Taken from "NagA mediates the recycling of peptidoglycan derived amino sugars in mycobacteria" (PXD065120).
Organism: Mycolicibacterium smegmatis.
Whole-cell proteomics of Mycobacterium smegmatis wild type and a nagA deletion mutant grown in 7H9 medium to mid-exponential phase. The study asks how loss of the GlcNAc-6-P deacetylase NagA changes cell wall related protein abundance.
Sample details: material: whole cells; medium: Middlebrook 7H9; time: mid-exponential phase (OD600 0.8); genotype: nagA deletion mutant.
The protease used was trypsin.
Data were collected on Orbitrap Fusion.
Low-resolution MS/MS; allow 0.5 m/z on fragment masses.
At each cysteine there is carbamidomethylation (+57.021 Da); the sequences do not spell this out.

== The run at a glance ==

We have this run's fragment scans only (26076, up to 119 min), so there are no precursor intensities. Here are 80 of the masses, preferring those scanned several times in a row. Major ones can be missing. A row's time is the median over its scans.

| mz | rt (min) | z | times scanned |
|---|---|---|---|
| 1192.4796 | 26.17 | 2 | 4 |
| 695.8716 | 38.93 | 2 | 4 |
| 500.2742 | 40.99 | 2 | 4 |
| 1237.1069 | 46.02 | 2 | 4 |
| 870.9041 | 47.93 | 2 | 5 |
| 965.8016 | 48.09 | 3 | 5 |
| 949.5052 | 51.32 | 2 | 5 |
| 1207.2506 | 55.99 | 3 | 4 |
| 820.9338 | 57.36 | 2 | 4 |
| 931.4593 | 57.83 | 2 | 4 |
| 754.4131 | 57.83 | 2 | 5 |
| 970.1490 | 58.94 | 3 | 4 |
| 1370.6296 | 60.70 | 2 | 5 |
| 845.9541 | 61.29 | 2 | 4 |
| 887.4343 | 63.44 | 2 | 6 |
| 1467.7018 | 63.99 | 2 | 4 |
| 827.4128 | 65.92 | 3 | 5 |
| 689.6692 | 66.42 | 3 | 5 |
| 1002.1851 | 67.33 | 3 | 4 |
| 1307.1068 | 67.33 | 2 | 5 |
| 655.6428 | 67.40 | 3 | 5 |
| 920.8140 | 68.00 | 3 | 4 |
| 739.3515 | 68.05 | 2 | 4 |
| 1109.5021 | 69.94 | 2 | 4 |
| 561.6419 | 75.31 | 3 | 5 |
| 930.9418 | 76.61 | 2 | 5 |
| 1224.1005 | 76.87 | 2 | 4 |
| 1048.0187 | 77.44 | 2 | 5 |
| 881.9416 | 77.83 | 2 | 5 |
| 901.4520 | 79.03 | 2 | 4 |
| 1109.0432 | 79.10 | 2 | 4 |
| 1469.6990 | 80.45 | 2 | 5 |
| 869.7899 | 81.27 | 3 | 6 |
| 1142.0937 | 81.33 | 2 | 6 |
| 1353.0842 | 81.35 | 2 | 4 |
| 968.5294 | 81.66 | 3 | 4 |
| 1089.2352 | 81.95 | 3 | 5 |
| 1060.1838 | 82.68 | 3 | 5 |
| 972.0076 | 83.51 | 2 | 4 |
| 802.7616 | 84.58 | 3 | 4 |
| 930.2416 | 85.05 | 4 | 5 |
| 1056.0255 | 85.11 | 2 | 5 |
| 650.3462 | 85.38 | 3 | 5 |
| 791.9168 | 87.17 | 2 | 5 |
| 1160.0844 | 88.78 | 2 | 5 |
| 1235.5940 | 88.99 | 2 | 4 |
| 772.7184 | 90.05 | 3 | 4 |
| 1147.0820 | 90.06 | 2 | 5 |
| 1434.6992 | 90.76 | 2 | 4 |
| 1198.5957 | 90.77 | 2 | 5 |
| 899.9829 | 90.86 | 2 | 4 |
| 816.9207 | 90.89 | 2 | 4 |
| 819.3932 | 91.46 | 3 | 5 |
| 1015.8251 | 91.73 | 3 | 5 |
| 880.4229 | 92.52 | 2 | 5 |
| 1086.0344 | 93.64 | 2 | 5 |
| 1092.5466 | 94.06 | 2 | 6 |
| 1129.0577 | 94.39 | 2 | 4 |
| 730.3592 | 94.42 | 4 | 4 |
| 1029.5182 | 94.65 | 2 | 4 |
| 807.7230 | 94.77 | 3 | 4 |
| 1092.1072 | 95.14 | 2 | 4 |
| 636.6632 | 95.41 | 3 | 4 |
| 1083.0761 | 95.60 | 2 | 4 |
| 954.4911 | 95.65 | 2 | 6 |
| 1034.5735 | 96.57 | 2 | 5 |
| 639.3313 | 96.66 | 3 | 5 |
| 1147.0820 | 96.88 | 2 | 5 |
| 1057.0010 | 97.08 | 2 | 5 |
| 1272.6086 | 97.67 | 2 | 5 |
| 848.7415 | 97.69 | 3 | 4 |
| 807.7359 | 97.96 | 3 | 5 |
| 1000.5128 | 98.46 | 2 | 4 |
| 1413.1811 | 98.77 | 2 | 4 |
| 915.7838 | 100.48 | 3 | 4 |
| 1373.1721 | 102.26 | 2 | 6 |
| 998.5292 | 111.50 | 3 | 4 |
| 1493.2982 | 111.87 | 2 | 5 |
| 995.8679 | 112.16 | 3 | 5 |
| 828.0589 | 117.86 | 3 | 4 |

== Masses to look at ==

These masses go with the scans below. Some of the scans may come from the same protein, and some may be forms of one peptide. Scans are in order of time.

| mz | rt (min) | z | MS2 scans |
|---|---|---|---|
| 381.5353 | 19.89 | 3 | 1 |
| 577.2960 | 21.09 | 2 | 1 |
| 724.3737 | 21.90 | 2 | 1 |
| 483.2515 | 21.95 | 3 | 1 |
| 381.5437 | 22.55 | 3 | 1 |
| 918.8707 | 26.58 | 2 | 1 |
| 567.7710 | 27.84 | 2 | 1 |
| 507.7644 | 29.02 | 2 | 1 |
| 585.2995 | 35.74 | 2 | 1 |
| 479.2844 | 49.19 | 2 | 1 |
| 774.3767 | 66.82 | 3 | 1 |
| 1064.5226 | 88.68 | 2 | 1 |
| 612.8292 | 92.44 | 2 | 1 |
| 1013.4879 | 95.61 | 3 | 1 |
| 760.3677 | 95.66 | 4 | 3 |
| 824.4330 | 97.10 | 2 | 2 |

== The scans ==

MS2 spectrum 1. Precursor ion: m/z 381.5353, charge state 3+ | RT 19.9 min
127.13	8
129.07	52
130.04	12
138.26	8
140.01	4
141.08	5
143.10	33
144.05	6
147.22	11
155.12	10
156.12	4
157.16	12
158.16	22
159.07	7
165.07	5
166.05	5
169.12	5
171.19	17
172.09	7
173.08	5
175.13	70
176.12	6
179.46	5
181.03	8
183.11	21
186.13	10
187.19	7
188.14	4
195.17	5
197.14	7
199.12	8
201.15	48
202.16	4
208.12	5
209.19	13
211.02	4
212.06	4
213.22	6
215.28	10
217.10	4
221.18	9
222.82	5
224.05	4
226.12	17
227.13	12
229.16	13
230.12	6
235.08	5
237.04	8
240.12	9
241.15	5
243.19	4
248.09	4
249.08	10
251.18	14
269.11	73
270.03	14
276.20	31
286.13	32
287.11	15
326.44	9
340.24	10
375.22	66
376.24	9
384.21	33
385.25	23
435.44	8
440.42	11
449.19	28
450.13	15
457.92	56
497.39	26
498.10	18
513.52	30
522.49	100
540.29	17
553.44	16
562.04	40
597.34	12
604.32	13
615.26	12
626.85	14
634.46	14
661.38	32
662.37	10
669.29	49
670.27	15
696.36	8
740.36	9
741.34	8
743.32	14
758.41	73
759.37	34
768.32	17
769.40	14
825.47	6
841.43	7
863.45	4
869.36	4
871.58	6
Assignments: 157.16 (y1-H2O+), 158.16 (y1-NH3+), 175.13 (y1+), 201.15 (a2+), 229.16 (b2+), 276.20 (y2+), 375.22 (y3+), 376.24 (y3+ isotope), 457.92 (y9++), 522.49 (y10++), 604.32 (y6+), 661.38 (y7+), 662.37 (y7+ isotope), 758.41 (y8+), 759.37 (y8+ isotope), 768.32 (b8+)
Plausible peptides: {"VERPGGGDVTR": 0.99}

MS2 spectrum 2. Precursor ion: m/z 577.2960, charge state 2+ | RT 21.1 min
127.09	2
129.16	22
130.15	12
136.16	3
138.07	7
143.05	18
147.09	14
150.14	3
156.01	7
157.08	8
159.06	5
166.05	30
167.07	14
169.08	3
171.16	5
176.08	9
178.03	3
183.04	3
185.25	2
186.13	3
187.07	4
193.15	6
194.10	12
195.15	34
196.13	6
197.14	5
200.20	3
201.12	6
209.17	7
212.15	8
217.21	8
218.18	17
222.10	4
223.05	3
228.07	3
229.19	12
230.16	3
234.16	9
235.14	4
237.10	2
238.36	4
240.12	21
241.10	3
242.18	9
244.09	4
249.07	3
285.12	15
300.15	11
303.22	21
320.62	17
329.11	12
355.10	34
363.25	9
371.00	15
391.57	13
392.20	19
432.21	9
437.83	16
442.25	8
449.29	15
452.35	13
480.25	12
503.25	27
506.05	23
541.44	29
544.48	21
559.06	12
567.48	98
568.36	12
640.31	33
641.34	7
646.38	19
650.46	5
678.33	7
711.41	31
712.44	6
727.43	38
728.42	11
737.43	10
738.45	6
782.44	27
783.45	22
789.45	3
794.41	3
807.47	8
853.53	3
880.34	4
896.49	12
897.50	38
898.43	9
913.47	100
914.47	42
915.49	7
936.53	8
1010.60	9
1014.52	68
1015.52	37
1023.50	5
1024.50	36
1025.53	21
Assignments: 129.16 (y1-H2O+), 143.05 (b2+), 147.09 (y1+), 200.20 (y2-H2O+), 201.12 (y2-NH3+), 218.18 (y2+), 242.18 (b3+), 329.11 (y3-H2O+), 371.00 (b4+), 392.20 (y7++), 646.38 (y6+), 678.33 (b7+), 789.45 (b8-H2O+), 807.47 (b8+), 936.53 (b9+)
Plausible peptides: {"AAVEHGIEEAK": 0.90}

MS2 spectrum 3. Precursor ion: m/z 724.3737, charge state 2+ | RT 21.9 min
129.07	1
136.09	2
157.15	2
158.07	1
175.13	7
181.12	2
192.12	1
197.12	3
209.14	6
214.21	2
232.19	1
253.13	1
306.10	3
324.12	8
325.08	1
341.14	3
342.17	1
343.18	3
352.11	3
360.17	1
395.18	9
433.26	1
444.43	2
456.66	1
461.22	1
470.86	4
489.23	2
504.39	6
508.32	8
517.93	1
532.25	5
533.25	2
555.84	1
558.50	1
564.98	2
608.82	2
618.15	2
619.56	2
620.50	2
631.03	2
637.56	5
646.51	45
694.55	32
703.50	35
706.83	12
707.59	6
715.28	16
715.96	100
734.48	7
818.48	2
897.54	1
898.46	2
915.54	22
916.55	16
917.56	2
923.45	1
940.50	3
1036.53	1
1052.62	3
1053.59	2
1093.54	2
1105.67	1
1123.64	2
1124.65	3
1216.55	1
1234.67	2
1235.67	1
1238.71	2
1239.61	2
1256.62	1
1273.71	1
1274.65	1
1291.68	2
Assignments: 136.09 (immonium Y), 157.15 (y1-H2O+), 175.13 (y1+), 197.12 (b2-NH3+), 343.18 (b3+), 395.18 (y3+), 508.32 (y4+), 715.28 (prec-H2O++), 734.48 (y6+), 940.50 (b8+), 1093.54 (b10-NH3+)
Plausible peptides: {"GREQSRPELGYR": 0.99}

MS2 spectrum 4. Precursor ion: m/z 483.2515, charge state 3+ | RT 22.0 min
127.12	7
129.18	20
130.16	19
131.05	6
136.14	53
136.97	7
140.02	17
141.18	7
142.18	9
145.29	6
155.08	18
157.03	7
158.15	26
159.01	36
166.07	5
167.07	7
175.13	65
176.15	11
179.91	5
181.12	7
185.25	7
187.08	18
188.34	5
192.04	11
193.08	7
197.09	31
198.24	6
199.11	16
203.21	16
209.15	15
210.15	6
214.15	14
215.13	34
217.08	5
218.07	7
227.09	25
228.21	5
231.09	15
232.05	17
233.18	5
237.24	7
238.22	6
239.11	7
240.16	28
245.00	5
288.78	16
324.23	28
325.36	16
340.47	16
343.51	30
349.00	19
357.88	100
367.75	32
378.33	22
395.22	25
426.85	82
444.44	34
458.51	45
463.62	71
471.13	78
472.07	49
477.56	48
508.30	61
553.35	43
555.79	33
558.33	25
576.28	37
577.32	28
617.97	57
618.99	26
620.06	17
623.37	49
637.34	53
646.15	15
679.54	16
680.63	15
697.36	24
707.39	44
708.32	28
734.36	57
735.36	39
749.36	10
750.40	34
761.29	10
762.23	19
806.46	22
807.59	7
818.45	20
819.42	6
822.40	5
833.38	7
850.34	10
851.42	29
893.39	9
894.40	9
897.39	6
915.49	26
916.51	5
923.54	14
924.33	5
The same neutral mass as scan 3, in a different charge state and at about the same time. The peaks in common include that scan's y1+, y3+, y4+ and y6+.
Assignments: 136.14 (immonium Y), 158.15 (y1-NH3+), 175.13 (y1+), 197.09 (b2-NH3+), 214.15 (b2+), 357.88 (b6++), 367.75 (y6++), 395.22 (y3+), 471.13 (b8++ or b4+), 477.56 (prec-H2O+++), 508.30 (y4+), 553.35 (y9++), 555.79 (b10++), 558.33 (b5+), 617.97 (y10++), 637.34 (y5+), 734.36 (y6+)
Plausible peptides: {"GREQSRPELGYR": 0.99}

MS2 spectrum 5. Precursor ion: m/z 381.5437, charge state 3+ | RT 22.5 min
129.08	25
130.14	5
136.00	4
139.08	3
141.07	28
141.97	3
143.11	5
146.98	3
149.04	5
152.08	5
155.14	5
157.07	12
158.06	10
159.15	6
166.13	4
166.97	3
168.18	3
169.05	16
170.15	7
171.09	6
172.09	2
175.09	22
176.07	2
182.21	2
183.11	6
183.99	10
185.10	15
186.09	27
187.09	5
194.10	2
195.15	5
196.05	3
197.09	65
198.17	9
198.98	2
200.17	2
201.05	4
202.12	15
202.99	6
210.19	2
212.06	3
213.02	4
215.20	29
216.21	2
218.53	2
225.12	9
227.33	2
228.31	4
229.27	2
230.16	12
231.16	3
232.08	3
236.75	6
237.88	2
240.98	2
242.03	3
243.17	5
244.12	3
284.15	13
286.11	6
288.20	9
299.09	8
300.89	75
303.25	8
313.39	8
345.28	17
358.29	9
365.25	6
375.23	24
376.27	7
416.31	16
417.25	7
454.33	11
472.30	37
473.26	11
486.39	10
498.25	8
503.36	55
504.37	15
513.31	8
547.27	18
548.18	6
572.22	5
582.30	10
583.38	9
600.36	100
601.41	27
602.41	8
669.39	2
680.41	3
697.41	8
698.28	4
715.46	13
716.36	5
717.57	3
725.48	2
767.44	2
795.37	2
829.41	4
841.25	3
Assignments: 129.08 (y1-H2O+), 215.20 (a2+), 225.12 (b2-H2O+), 243.17 (b2+), 300.89 (y5++), 303.25 (y2+), 358.29 (y6++), 416.31 (y3+), 486.39 (y4-NH3+), 503.36 (y4+), 504.37 (y4+ isotope), 600.36 (y5+), 601.41 (y5+ isotope), 715.46 (y6+), 716.36 (y6+ isotope), 829.41 (y7+)
Plausible peptides: {"ELANDPSLRK": 0.99}

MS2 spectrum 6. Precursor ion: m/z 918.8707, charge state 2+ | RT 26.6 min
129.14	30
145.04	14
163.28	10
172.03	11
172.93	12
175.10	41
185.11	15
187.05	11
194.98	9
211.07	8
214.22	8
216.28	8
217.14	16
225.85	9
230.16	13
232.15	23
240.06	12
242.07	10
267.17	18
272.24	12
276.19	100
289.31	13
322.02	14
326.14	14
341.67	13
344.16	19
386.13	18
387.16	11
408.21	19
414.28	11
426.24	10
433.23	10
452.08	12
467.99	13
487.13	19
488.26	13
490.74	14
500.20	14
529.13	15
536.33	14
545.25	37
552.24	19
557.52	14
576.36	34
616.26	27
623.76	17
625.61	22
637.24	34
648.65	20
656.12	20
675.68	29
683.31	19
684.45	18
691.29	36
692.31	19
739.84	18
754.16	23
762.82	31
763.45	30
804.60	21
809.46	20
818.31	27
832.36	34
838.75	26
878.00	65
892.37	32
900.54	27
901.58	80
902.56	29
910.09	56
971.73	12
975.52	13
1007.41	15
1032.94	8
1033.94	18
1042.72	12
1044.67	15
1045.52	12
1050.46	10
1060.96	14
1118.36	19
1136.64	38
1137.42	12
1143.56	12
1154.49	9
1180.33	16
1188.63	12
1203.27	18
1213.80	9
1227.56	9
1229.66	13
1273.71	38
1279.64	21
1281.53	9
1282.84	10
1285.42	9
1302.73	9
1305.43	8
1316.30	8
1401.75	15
Assignments: 175.10 (y1+), 276.19 (y2+), 545.25 (y5+), 637.24 (y11++), 683.31 (b6-H2O+), 763.45 (y7+), 892.37 (y8+), 910.09 (prec-H2O++), 1007.41 (y9+), 1136.64 (y10+), 1273.71 (y11+)
Plausible peptides: {"ETEGM(ox)HEDEAFGPDTR": 0.99}

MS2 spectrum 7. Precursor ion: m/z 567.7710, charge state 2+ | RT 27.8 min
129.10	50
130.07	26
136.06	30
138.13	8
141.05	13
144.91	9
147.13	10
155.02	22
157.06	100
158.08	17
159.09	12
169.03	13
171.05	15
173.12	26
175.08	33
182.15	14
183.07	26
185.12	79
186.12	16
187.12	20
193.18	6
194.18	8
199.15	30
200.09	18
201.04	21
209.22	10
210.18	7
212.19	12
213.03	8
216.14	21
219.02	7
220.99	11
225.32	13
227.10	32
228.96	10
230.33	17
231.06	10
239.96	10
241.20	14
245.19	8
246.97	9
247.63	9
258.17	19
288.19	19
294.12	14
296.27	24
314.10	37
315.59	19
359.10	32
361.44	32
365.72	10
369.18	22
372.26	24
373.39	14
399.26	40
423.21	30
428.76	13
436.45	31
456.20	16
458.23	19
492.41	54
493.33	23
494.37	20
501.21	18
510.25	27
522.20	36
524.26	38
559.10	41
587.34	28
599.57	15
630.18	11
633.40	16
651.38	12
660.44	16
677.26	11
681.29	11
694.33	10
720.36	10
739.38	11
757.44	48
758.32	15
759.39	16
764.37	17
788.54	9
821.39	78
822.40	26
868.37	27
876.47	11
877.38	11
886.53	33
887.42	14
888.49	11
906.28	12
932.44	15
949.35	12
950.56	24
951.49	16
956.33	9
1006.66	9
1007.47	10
Assignments: 129.10 (y1-H2O+), 147.13 (y1+), 157.06 (a2+), 185.12 (b2+), 258.17 (y2-H2O+), 314.10 (b3+), 423.21 (y3+), 522.20 (y4+), 524.26 (y9++), 559.10 (prec-H2O++), 651.38 (y5+), 694.33 (b7-H2O+), 764.37 (y6+), 821.39 (y7+), 822.40 (y7+ isotope), 932.44 (y8-H2O+), 950.56 (y8+), 951.49 (y8+ isotope)
Plausible peptides: {"SPEGLEVM(ox)EK": 0.99}

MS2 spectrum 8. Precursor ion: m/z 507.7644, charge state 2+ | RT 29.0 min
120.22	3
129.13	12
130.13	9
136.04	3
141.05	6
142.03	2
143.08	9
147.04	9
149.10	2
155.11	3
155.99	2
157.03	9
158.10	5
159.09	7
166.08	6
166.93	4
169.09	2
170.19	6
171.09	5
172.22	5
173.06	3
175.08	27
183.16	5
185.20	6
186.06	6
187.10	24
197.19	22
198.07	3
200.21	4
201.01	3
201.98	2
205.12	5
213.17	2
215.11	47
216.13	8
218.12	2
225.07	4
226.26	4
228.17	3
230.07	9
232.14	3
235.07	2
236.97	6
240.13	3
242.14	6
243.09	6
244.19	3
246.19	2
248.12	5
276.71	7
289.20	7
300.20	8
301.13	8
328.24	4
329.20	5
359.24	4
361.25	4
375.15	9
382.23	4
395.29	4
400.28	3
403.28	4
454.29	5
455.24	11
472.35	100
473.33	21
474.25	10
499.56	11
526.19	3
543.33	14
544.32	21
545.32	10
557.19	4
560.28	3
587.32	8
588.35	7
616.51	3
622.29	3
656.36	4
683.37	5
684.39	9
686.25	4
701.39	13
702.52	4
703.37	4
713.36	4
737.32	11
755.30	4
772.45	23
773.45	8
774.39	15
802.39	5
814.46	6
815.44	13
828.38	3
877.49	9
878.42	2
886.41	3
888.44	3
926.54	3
Compared with scan 5, the neutral mass is about 128.10 Da lighter. Recurring here: that scan's b2+. Moved by the same mass: scan 5's y2+ to 175.08 (y1+ here), y4+ to 375.15 (y3+ here), y5+ to 472.35 (y4+ here), y6+ to 587.32 (y5+ here), y7+ to 701.39 (y6+ here).
Assignments: 175.08 (y1+), 215.11 (a2+), 225.07 (b2-H2O+), 243.09 (b2+), 375.15 (y3+), 454.29 (y4-H2O+), 455.24 (y4-NH3+), 472.35 (y4+), 473.33 (y4+ isotope), 543.33 (b5+), 587.32 (y5+), 622.29 (b6-H2O+), 683.37 (y6-H2O+), 684.39 (y6-NH3+), 701.39 (y6+), 702.52 (y6+ isotope), 772.45 (y7+), 773.45 (y7+ isotope)
Plausible peptides: {"ELANDPSLR": 0.99}

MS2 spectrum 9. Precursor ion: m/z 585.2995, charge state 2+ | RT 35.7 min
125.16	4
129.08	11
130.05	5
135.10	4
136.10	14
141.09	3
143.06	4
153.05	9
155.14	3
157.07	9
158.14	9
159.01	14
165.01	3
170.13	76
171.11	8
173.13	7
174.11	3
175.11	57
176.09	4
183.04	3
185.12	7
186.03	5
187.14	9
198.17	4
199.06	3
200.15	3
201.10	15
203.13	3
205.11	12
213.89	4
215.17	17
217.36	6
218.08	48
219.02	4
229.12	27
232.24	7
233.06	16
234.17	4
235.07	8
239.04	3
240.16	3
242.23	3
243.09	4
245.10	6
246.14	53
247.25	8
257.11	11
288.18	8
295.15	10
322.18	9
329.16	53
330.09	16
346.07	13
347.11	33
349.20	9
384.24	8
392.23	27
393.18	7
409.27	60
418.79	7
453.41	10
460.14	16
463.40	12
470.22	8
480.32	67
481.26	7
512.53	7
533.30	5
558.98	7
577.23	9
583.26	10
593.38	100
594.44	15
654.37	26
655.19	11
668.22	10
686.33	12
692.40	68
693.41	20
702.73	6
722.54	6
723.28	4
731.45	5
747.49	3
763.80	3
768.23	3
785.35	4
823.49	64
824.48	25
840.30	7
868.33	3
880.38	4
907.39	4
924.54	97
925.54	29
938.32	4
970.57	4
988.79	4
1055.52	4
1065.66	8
Assignments: 157.07 (y1-H2O+), 158.14 (y1-NH3+), 175.11 (y1+), 218.08 (a2+), 229.12 (b2-NH3+), 246.14 (b2+), 295.15 (y2-NH3+), 329.16 (b3-H2O+), 347.11 (b3+), 392.23 (y3-NH3+), 393.18 (y3-NH3+ isotope), 409.27 (y3+), 460.14 (b4-H2O+), 480.32 (y4+), 481.26 (y4+ isotope), 577.23 (b5+), 593.38 (y5+), 594.44 (y5+ isotope), 692.40 (y6+), 693.41 (y6+ isotope), 823.49 (y7+), 824.48 (y7+ isotope), 924.54 (y8+), 925.54 (y8+ isotope), 1055.52 (y9+)
Plausible peptides: {"NMTMVLAPHR": 0.99}

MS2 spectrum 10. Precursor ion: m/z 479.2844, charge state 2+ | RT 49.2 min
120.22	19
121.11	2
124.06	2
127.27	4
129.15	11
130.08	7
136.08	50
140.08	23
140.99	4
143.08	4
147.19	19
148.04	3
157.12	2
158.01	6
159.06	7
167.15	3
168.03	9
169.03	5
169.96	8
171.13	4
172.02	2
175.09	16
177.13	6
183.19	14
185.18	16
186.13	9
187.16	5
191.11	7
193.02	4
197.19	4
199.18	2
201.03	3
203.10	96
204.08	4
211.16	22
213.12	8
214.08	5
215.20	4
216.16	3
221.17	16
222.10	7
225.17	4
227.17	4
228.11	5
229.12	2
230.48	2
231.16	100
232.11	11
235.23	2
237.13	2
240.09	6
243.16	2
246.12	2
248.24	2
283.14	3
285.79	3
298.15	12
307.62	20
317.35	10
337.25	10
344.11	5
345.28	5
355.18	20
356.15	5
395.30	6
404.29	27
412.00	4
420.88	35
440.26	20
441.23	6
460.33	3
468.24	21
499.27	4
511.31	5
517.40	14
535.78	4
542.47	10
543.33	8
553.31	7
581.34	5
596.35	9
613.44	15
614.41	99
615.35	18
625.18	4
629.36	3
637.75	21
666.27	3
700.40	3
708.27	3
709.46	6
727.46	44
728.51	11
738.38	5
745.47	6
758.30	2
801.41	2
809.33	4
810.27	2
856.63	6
Assignments: 129.15 (y1-H2O+), 147.19 (y1+), 203.10 (a2+), 213.12 (b2-H2O+), 231.16 (b2+), 317.35 (y3+), 404.29 (y4+), 517.40 (y5+), 613.44 (a6+), 614.41 (y6+), 615.35 (y6+ isotope), 709.46 (y7-H2O+), 727.46 (y7+), 728.51 (y7+ isotope), 856.63 (y8+)
Plausible peptides: {"TELPLSGIK": 0.98}

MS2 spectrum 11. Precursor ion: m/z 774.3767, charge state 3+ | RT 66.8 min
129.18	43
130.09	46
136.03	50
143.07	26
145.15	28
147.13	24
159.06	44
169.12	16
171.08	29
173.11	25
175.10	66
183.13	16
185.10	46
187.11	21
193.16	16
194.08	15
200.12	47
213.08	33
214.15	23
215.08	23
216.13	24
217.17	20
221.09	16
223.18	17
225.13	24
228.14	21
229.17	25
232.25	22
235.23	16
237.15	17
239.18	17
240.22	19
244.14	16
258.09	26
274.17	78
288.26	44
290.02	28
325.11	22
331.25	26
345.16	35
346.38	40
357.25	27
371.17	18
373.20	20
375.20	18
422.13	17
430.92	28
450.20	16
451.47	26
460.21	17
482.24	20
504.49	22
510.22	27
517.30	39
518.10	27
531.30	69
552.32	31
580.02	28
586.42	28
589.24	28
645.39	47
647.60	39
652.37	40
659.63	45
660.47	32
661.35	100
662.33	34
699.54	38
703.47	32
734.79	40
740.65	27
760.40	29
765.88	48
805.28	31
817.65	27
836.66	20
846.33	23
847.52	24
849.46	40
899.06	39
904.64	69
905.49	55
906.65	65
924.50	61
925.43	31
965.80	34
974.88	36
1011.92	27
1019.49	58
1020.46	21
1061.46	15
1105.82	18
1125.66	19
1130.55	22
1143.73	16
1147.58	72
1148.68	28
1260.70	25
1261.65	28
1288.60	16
Assignments: 145.15 (b2+), 175.10 (y1+), 274.17 (b3+), 288.26 (y2+), 331.25 (y5++), 373.20 (b4+), 482.24 (a5+), 510.22 (b5+), 531.30 (b10++), 661.35 (y5+), 662.33 (y5+ isotope), 699.54 (y12++), 734.79 (y13++), 760.40 (y6+), 904.64 (y8+), 906.65 (y16++), 924.50 (b9+), 925.43 (b9+ isotope), 974.88 (y17++), 1019.49 (y9+), 1020.46 (y9+ isotope), 1061.46 (b10+), 1130.55 (y10-NH3+), 1147.58 (y10+), 1148.68 (y10+ isotope), 1260.70 (y11+)
Plausible peptides: {"SGEVHDVEAHLQDSGVPFEIR": 0.99}

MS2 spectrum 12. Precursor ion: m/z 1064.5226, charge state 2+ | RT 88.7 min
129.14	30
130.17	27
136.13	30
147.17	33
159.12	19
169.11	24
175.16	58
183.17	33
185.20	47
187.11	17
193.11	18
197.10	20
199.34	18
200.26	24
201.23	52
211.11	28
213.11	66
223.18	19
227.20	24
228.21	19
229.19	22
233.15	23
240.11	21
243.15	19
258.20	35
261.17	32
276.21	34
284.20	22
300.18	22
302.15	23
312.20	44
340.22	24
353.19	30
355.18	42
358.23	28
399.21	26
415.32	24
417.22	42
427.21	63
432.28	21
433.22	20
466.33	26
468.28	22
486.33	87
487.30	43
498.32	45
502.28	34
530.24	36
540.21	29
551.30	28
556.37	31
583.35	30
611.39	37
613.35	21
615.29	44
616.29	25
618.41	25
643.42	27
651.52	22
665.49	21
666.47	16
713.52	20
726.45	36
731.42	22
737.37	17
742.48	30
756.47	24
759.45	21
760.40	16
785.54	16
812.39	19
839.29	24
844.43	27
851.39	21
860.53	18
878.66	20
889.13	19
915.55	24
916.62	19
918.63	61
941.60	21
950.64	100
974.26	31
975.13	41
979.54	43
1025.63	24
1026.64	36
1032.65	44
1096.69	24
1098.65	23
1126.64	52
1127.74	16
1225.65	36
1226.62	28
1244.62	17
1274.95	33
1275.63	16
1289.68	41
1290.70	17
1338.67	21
Assignments: 136.13 (immonium Y), 175.16 (y1+), 201.23 (a2+), 211.11 (b2-H2O+), 229.19 (b2+), 399.21 (y3-H2O+), 417.22 (y3+), 540.21 (b5+), 618.41 (y5+), 726.45 (b7+), 731.42 (y6+), 737.37 (y12++), 844.43 (y14++), 950.64 (y16++), 979.54 (y8+), 1126.64 (y9+), 1127.74 (y9+ isotope), 1289.68 (y10+), 1290.70 (y10+ isotope)
Plausible peptides: {"DIPDVDALYFTM(ox)LNSNKR": 0.99}

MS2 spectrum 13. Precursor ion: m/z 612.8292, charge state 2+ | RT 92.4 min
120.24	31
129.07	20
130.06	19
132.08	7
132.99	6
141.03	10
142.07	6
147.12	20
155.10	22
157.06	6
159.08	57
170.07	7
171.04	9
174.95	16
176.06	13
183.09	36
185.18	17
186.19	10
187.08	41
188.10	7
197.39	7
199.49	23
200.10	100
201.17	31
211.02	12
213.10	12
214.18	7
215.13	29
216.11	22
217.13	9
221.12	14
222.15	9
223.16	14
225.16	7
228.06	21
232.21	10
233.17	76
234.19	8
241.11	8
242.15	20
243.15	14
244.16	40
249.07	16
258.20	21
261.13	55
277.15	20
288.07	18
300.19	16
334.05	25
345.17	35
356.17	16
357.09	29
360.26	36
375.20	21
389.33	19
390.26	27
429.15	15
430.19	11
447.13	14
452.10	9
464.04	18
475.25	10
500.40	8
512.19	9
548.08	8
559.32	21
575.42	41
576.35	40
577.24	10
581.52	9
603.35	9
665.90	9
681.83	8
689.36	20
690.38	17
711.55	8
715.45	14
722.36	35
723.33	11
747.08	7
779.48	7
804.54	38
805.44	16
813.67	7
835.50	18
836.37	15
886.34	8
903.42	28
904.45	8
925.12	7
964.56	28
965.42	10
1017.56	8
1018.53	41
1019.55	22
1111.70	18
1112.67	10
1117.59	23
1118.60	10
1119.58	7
Assignments: 120.24 (immonium F), 129.07 (y1-H2O+), 147.12 (y1+), 233.17 (a2+), 258.20 (y2-H2O+), 261.13 (b2+), 389.33 (y3+), 390.26 (b3+), 475.25 (a4+), 500.40 (y4-H2O+), 575.42 (y5+), 689.36 (b6-H2O+), 722.36 (y6+), 723.33 (y6+ isotope), 835.50 (y7+), 964.56 (y8+), 965.42 (y8+ isotope), 1111.70 (y9+), 1112.67 (y9+ isotope)
Plausible peptides: {"IFEIFGEIEK": 0.99}

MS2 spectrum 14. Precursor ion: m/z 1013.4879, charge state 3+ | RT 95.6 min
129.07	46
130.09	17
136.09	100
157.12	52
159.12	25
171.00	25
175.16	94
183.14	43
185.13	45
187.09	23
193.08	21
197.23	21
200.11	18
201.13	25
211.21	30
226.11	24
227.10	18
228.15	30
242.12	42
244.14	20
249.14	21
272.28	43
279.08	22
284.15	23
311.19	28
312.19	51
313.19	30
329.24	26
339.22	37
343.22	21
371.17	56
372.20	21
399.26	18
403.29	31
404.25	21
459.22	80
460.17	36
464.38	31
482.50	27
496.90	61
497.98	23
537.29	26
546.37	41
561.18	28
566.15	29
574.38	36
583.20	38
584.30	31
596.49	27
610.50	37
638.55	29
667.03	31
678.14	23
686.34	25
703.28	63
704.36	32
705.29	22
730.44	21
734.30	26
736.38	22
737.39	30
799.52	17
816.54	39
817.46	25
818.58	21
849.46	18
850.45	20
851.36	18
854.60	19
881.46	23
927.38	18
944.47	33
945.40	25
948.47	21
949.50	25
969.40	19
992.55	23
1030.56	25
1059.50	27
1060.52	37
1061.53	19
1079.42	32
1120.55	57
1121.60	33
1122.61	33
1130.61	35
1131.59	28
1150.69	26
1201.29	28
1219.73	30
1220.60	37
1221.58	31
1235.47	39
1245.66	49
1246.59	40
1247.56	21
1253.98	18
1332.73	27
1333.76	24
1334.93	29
Assignments: 129.07 (b2+), 136.09 (immonium Y), 157.12 (y1-H2O+), 175.16 (y1+), 226.11 (b3+), 311.19 (a4+), 312.19 (y2+), 339.22 (b4+), 459.22 (y3+), 574.38 (y4+), 610.50 (b12++), 667.03 (b13++), 686.34 (y5-NH3+), 703.28 (y5+), 704.36 (y5+ isotope), 944.47 (y7+), 945.40 (y7+ isotope), 1059.50 (y8+), 1120.55 (b11+), 1121.60 (b11+ isotope), 1130.61 (y9+), 1131.59 (y9+ isotope), 1201.29 (y21++), 1219.73 (b12+), 1245.66 (y10+), 1246.59 (y10+ isotope), 1332.73 (b13+), 1333.76 (b13+ isotope)
Plausible peptides: {"GAPLLGEHTDEVLAGLGYDADQIEDFHR": 0.99}

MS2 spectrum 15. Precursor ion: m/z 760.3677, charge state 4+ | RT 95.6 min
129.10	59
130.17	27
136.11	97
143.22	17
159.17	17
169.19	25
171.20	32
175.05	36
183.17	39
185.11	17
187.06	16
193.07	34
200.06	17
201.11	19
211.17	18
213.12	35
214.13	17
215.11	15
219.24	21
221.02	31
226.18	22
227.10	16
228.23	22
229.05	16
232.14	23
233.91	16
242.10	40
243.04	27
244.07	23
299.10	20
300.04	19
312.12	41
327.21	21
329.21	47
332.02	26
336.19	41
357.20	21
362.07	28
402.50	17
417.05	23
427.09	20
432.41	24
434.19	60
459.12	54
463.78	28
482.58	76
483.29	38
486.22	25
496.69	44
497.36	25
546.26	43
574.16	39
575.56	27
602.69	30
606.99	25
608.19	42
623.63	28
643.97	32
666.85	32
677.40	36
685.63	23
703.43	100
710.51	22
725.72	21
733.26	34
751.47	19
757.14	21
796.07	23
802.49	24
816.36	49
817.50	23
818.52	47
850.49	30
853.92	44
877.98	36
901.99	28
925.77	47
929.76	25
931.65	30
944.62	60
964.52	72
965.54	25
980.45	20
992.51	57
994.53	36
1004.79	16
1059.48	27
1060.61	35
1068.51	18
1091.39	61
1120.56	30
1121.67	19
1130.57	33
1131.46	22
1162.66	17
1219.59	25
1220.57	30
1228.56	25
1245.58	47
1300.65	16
Same neutral mass as scan 14, at another charge and at about the same time. The peaks in common include scan 14's y2+, y3+, y4+, y5+, y7+, y8+, y9+ and y10+.
Assignments: 129.10 (b2+), 136.11 (immonium Y), 175.05 (y1+), 226.18 (b3+), 312.12 (y2+), 459.12 (y3+), 546.26 (y14+++), 574.16 (y4+), 666.85 (b13++), 703.43 (y5+), 816.36 (y6+), 817.50 (y6+ isotope), 818.52 (y14++), 853.92 (y15++), 944.62 (y7+), 1059.48 (y8+), 1120.56 (b11+), 1121.67 (b11+ isotope), 1130.57 (y9+), 1131.46 (y9+ isotope), 1219.59 (b12+), 1228.56 (y10-NH3+), 1245.58 (y10+)
Plausible peptides: {"GAPLLGEHTDEVLAGLGYDADQIEDFHR": 0.99}

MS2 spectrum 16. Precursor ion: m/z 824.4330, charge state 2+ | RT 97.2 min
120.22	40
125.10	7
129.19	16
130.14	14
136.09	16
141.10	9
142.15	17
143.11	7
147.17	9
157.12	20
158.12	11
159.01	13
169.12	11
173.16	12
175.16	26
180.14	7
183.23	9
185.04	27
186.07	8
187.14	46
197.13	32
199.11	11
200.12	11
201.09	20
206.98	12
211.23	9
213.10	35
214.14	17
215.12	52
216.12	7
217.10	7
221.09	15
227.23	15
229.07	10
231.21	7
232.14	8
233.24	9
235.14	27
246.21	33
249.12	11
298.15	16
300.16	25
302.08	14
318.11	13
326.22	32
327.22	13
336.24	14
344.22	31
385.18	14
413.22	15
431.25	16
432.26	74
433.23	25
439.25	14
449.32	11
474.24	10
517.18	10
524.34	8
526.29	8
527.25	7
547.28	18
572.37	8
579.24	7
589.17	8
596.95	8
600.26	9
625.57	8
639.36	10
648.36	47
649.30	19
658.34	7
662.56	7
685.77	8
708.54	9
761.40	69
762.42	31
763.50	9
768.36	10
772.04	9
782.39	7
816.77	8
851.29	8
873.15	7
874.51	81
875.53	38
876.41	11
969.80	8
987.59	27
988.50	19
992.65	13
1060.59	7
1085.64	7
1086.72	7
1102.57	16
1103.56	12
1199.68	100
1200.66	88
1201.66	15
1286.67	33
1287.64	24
Assignments: 120.22 (immonium F), 157.12 (y1-H2O+), 175.16 (y1+), 187.14 (a2+), 197.13 (b2-H2O+), 215.12 (b2+), 246.21 (y2+), 344.22 (b3-H2O+), 431.25 (b4-H2O+), 432.26 (y4+), 433.23 (y4+ isotope), 449.32 (b4+), 547.28 (y5+), 648.36 (y6+), 649.30 (y6+ isotope), 761.40 (y7+), 762.42 (y7+ isotope), 874.51 (y8+), 875.53 (y8+ isotope), 987.59 (y9+), 988.50 (y9+ isotope), 1085.64 (y10-NH3+), 1102.57 (y10+), 1103.56 (y10+ isotope), 1199.68 (y11+), 1200.66 (y11+ isotope), 1286.67 (y12+), 1287.64 (y12+ isotope)
Plausible peptides: {"LTFSPDILLTDGEAR": 0.99}

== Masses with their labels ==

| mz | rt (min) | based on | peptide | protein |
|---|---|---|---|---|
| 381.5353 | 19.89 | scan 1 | VERPGGGDVTR | frc |
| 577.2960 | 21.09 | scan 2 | AAVEHGIEEAK | MSMEG_4207 |
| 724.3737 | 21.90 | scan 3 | GREQSRPELGYR | infC |
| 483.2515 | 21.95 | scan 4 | GREQSRPELGYR | infC |
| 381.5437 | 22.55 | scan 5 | ELANDPSLRK | frc |
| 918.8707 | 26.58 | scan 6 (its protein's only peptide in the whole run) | ETEGM(ox)HEDEAFGPDTR | echA19 (rests on one peptide) |
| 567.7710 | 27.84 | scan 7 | SPEGLEVM(ox)EK | frc |
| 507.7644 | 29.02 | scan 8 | ELANDPSLR | frc |
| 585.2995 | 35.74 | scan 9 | NMTMVLAPHR | infC |
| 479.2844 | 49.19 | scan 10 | TELPLSGIK | frc |
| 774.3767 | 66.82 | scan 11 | SGEVHDVEAHLQDSGVPFEIR | MSMEG_4207 |
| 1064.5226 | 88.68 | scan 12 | DIPDVDALYFTM(ox)LNSNKR | frc |
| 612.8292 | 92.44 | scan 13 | IFEIFGEIEK | frc |
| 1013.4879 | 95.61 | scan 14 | GAPLLGEHTDEVLAGLGYDADQIEDFHR | frc |
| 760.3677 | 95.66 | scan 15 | GAPLLGEHTDEVLAGLGYDADQIEDFHR | frc |
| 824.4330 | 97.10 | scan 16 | LTFSPDILLTDGEAR | Coenzyme A transferase, subunit B (A0R4Z1) |

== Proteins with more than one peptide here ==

- Scans 1, 5, 7, 8, 10, 12, 13, 14 and 15: 8 peptides of Formyl-CoA:oxalate CoA-transferase (frc, I7G1A9). These scans cover residues 26-34, 61-71, 76-93, 101-110, 330-339, 368-377 and 410-437 of its 444 residues.
- Scans 2 and 11: 2 peptides of Universal stress protein MSMEG_4207 (MSMEG_4207, A0QZZ6). These scans cover residues 14-24 and 49-69 of its 130 residues.
- Scans 3, 4 and 9: 2 peptides of Translation initiation factor IF-3 (infC, I7GC56). These scans cover residues 213-224 and 249-258 of its 283 residues.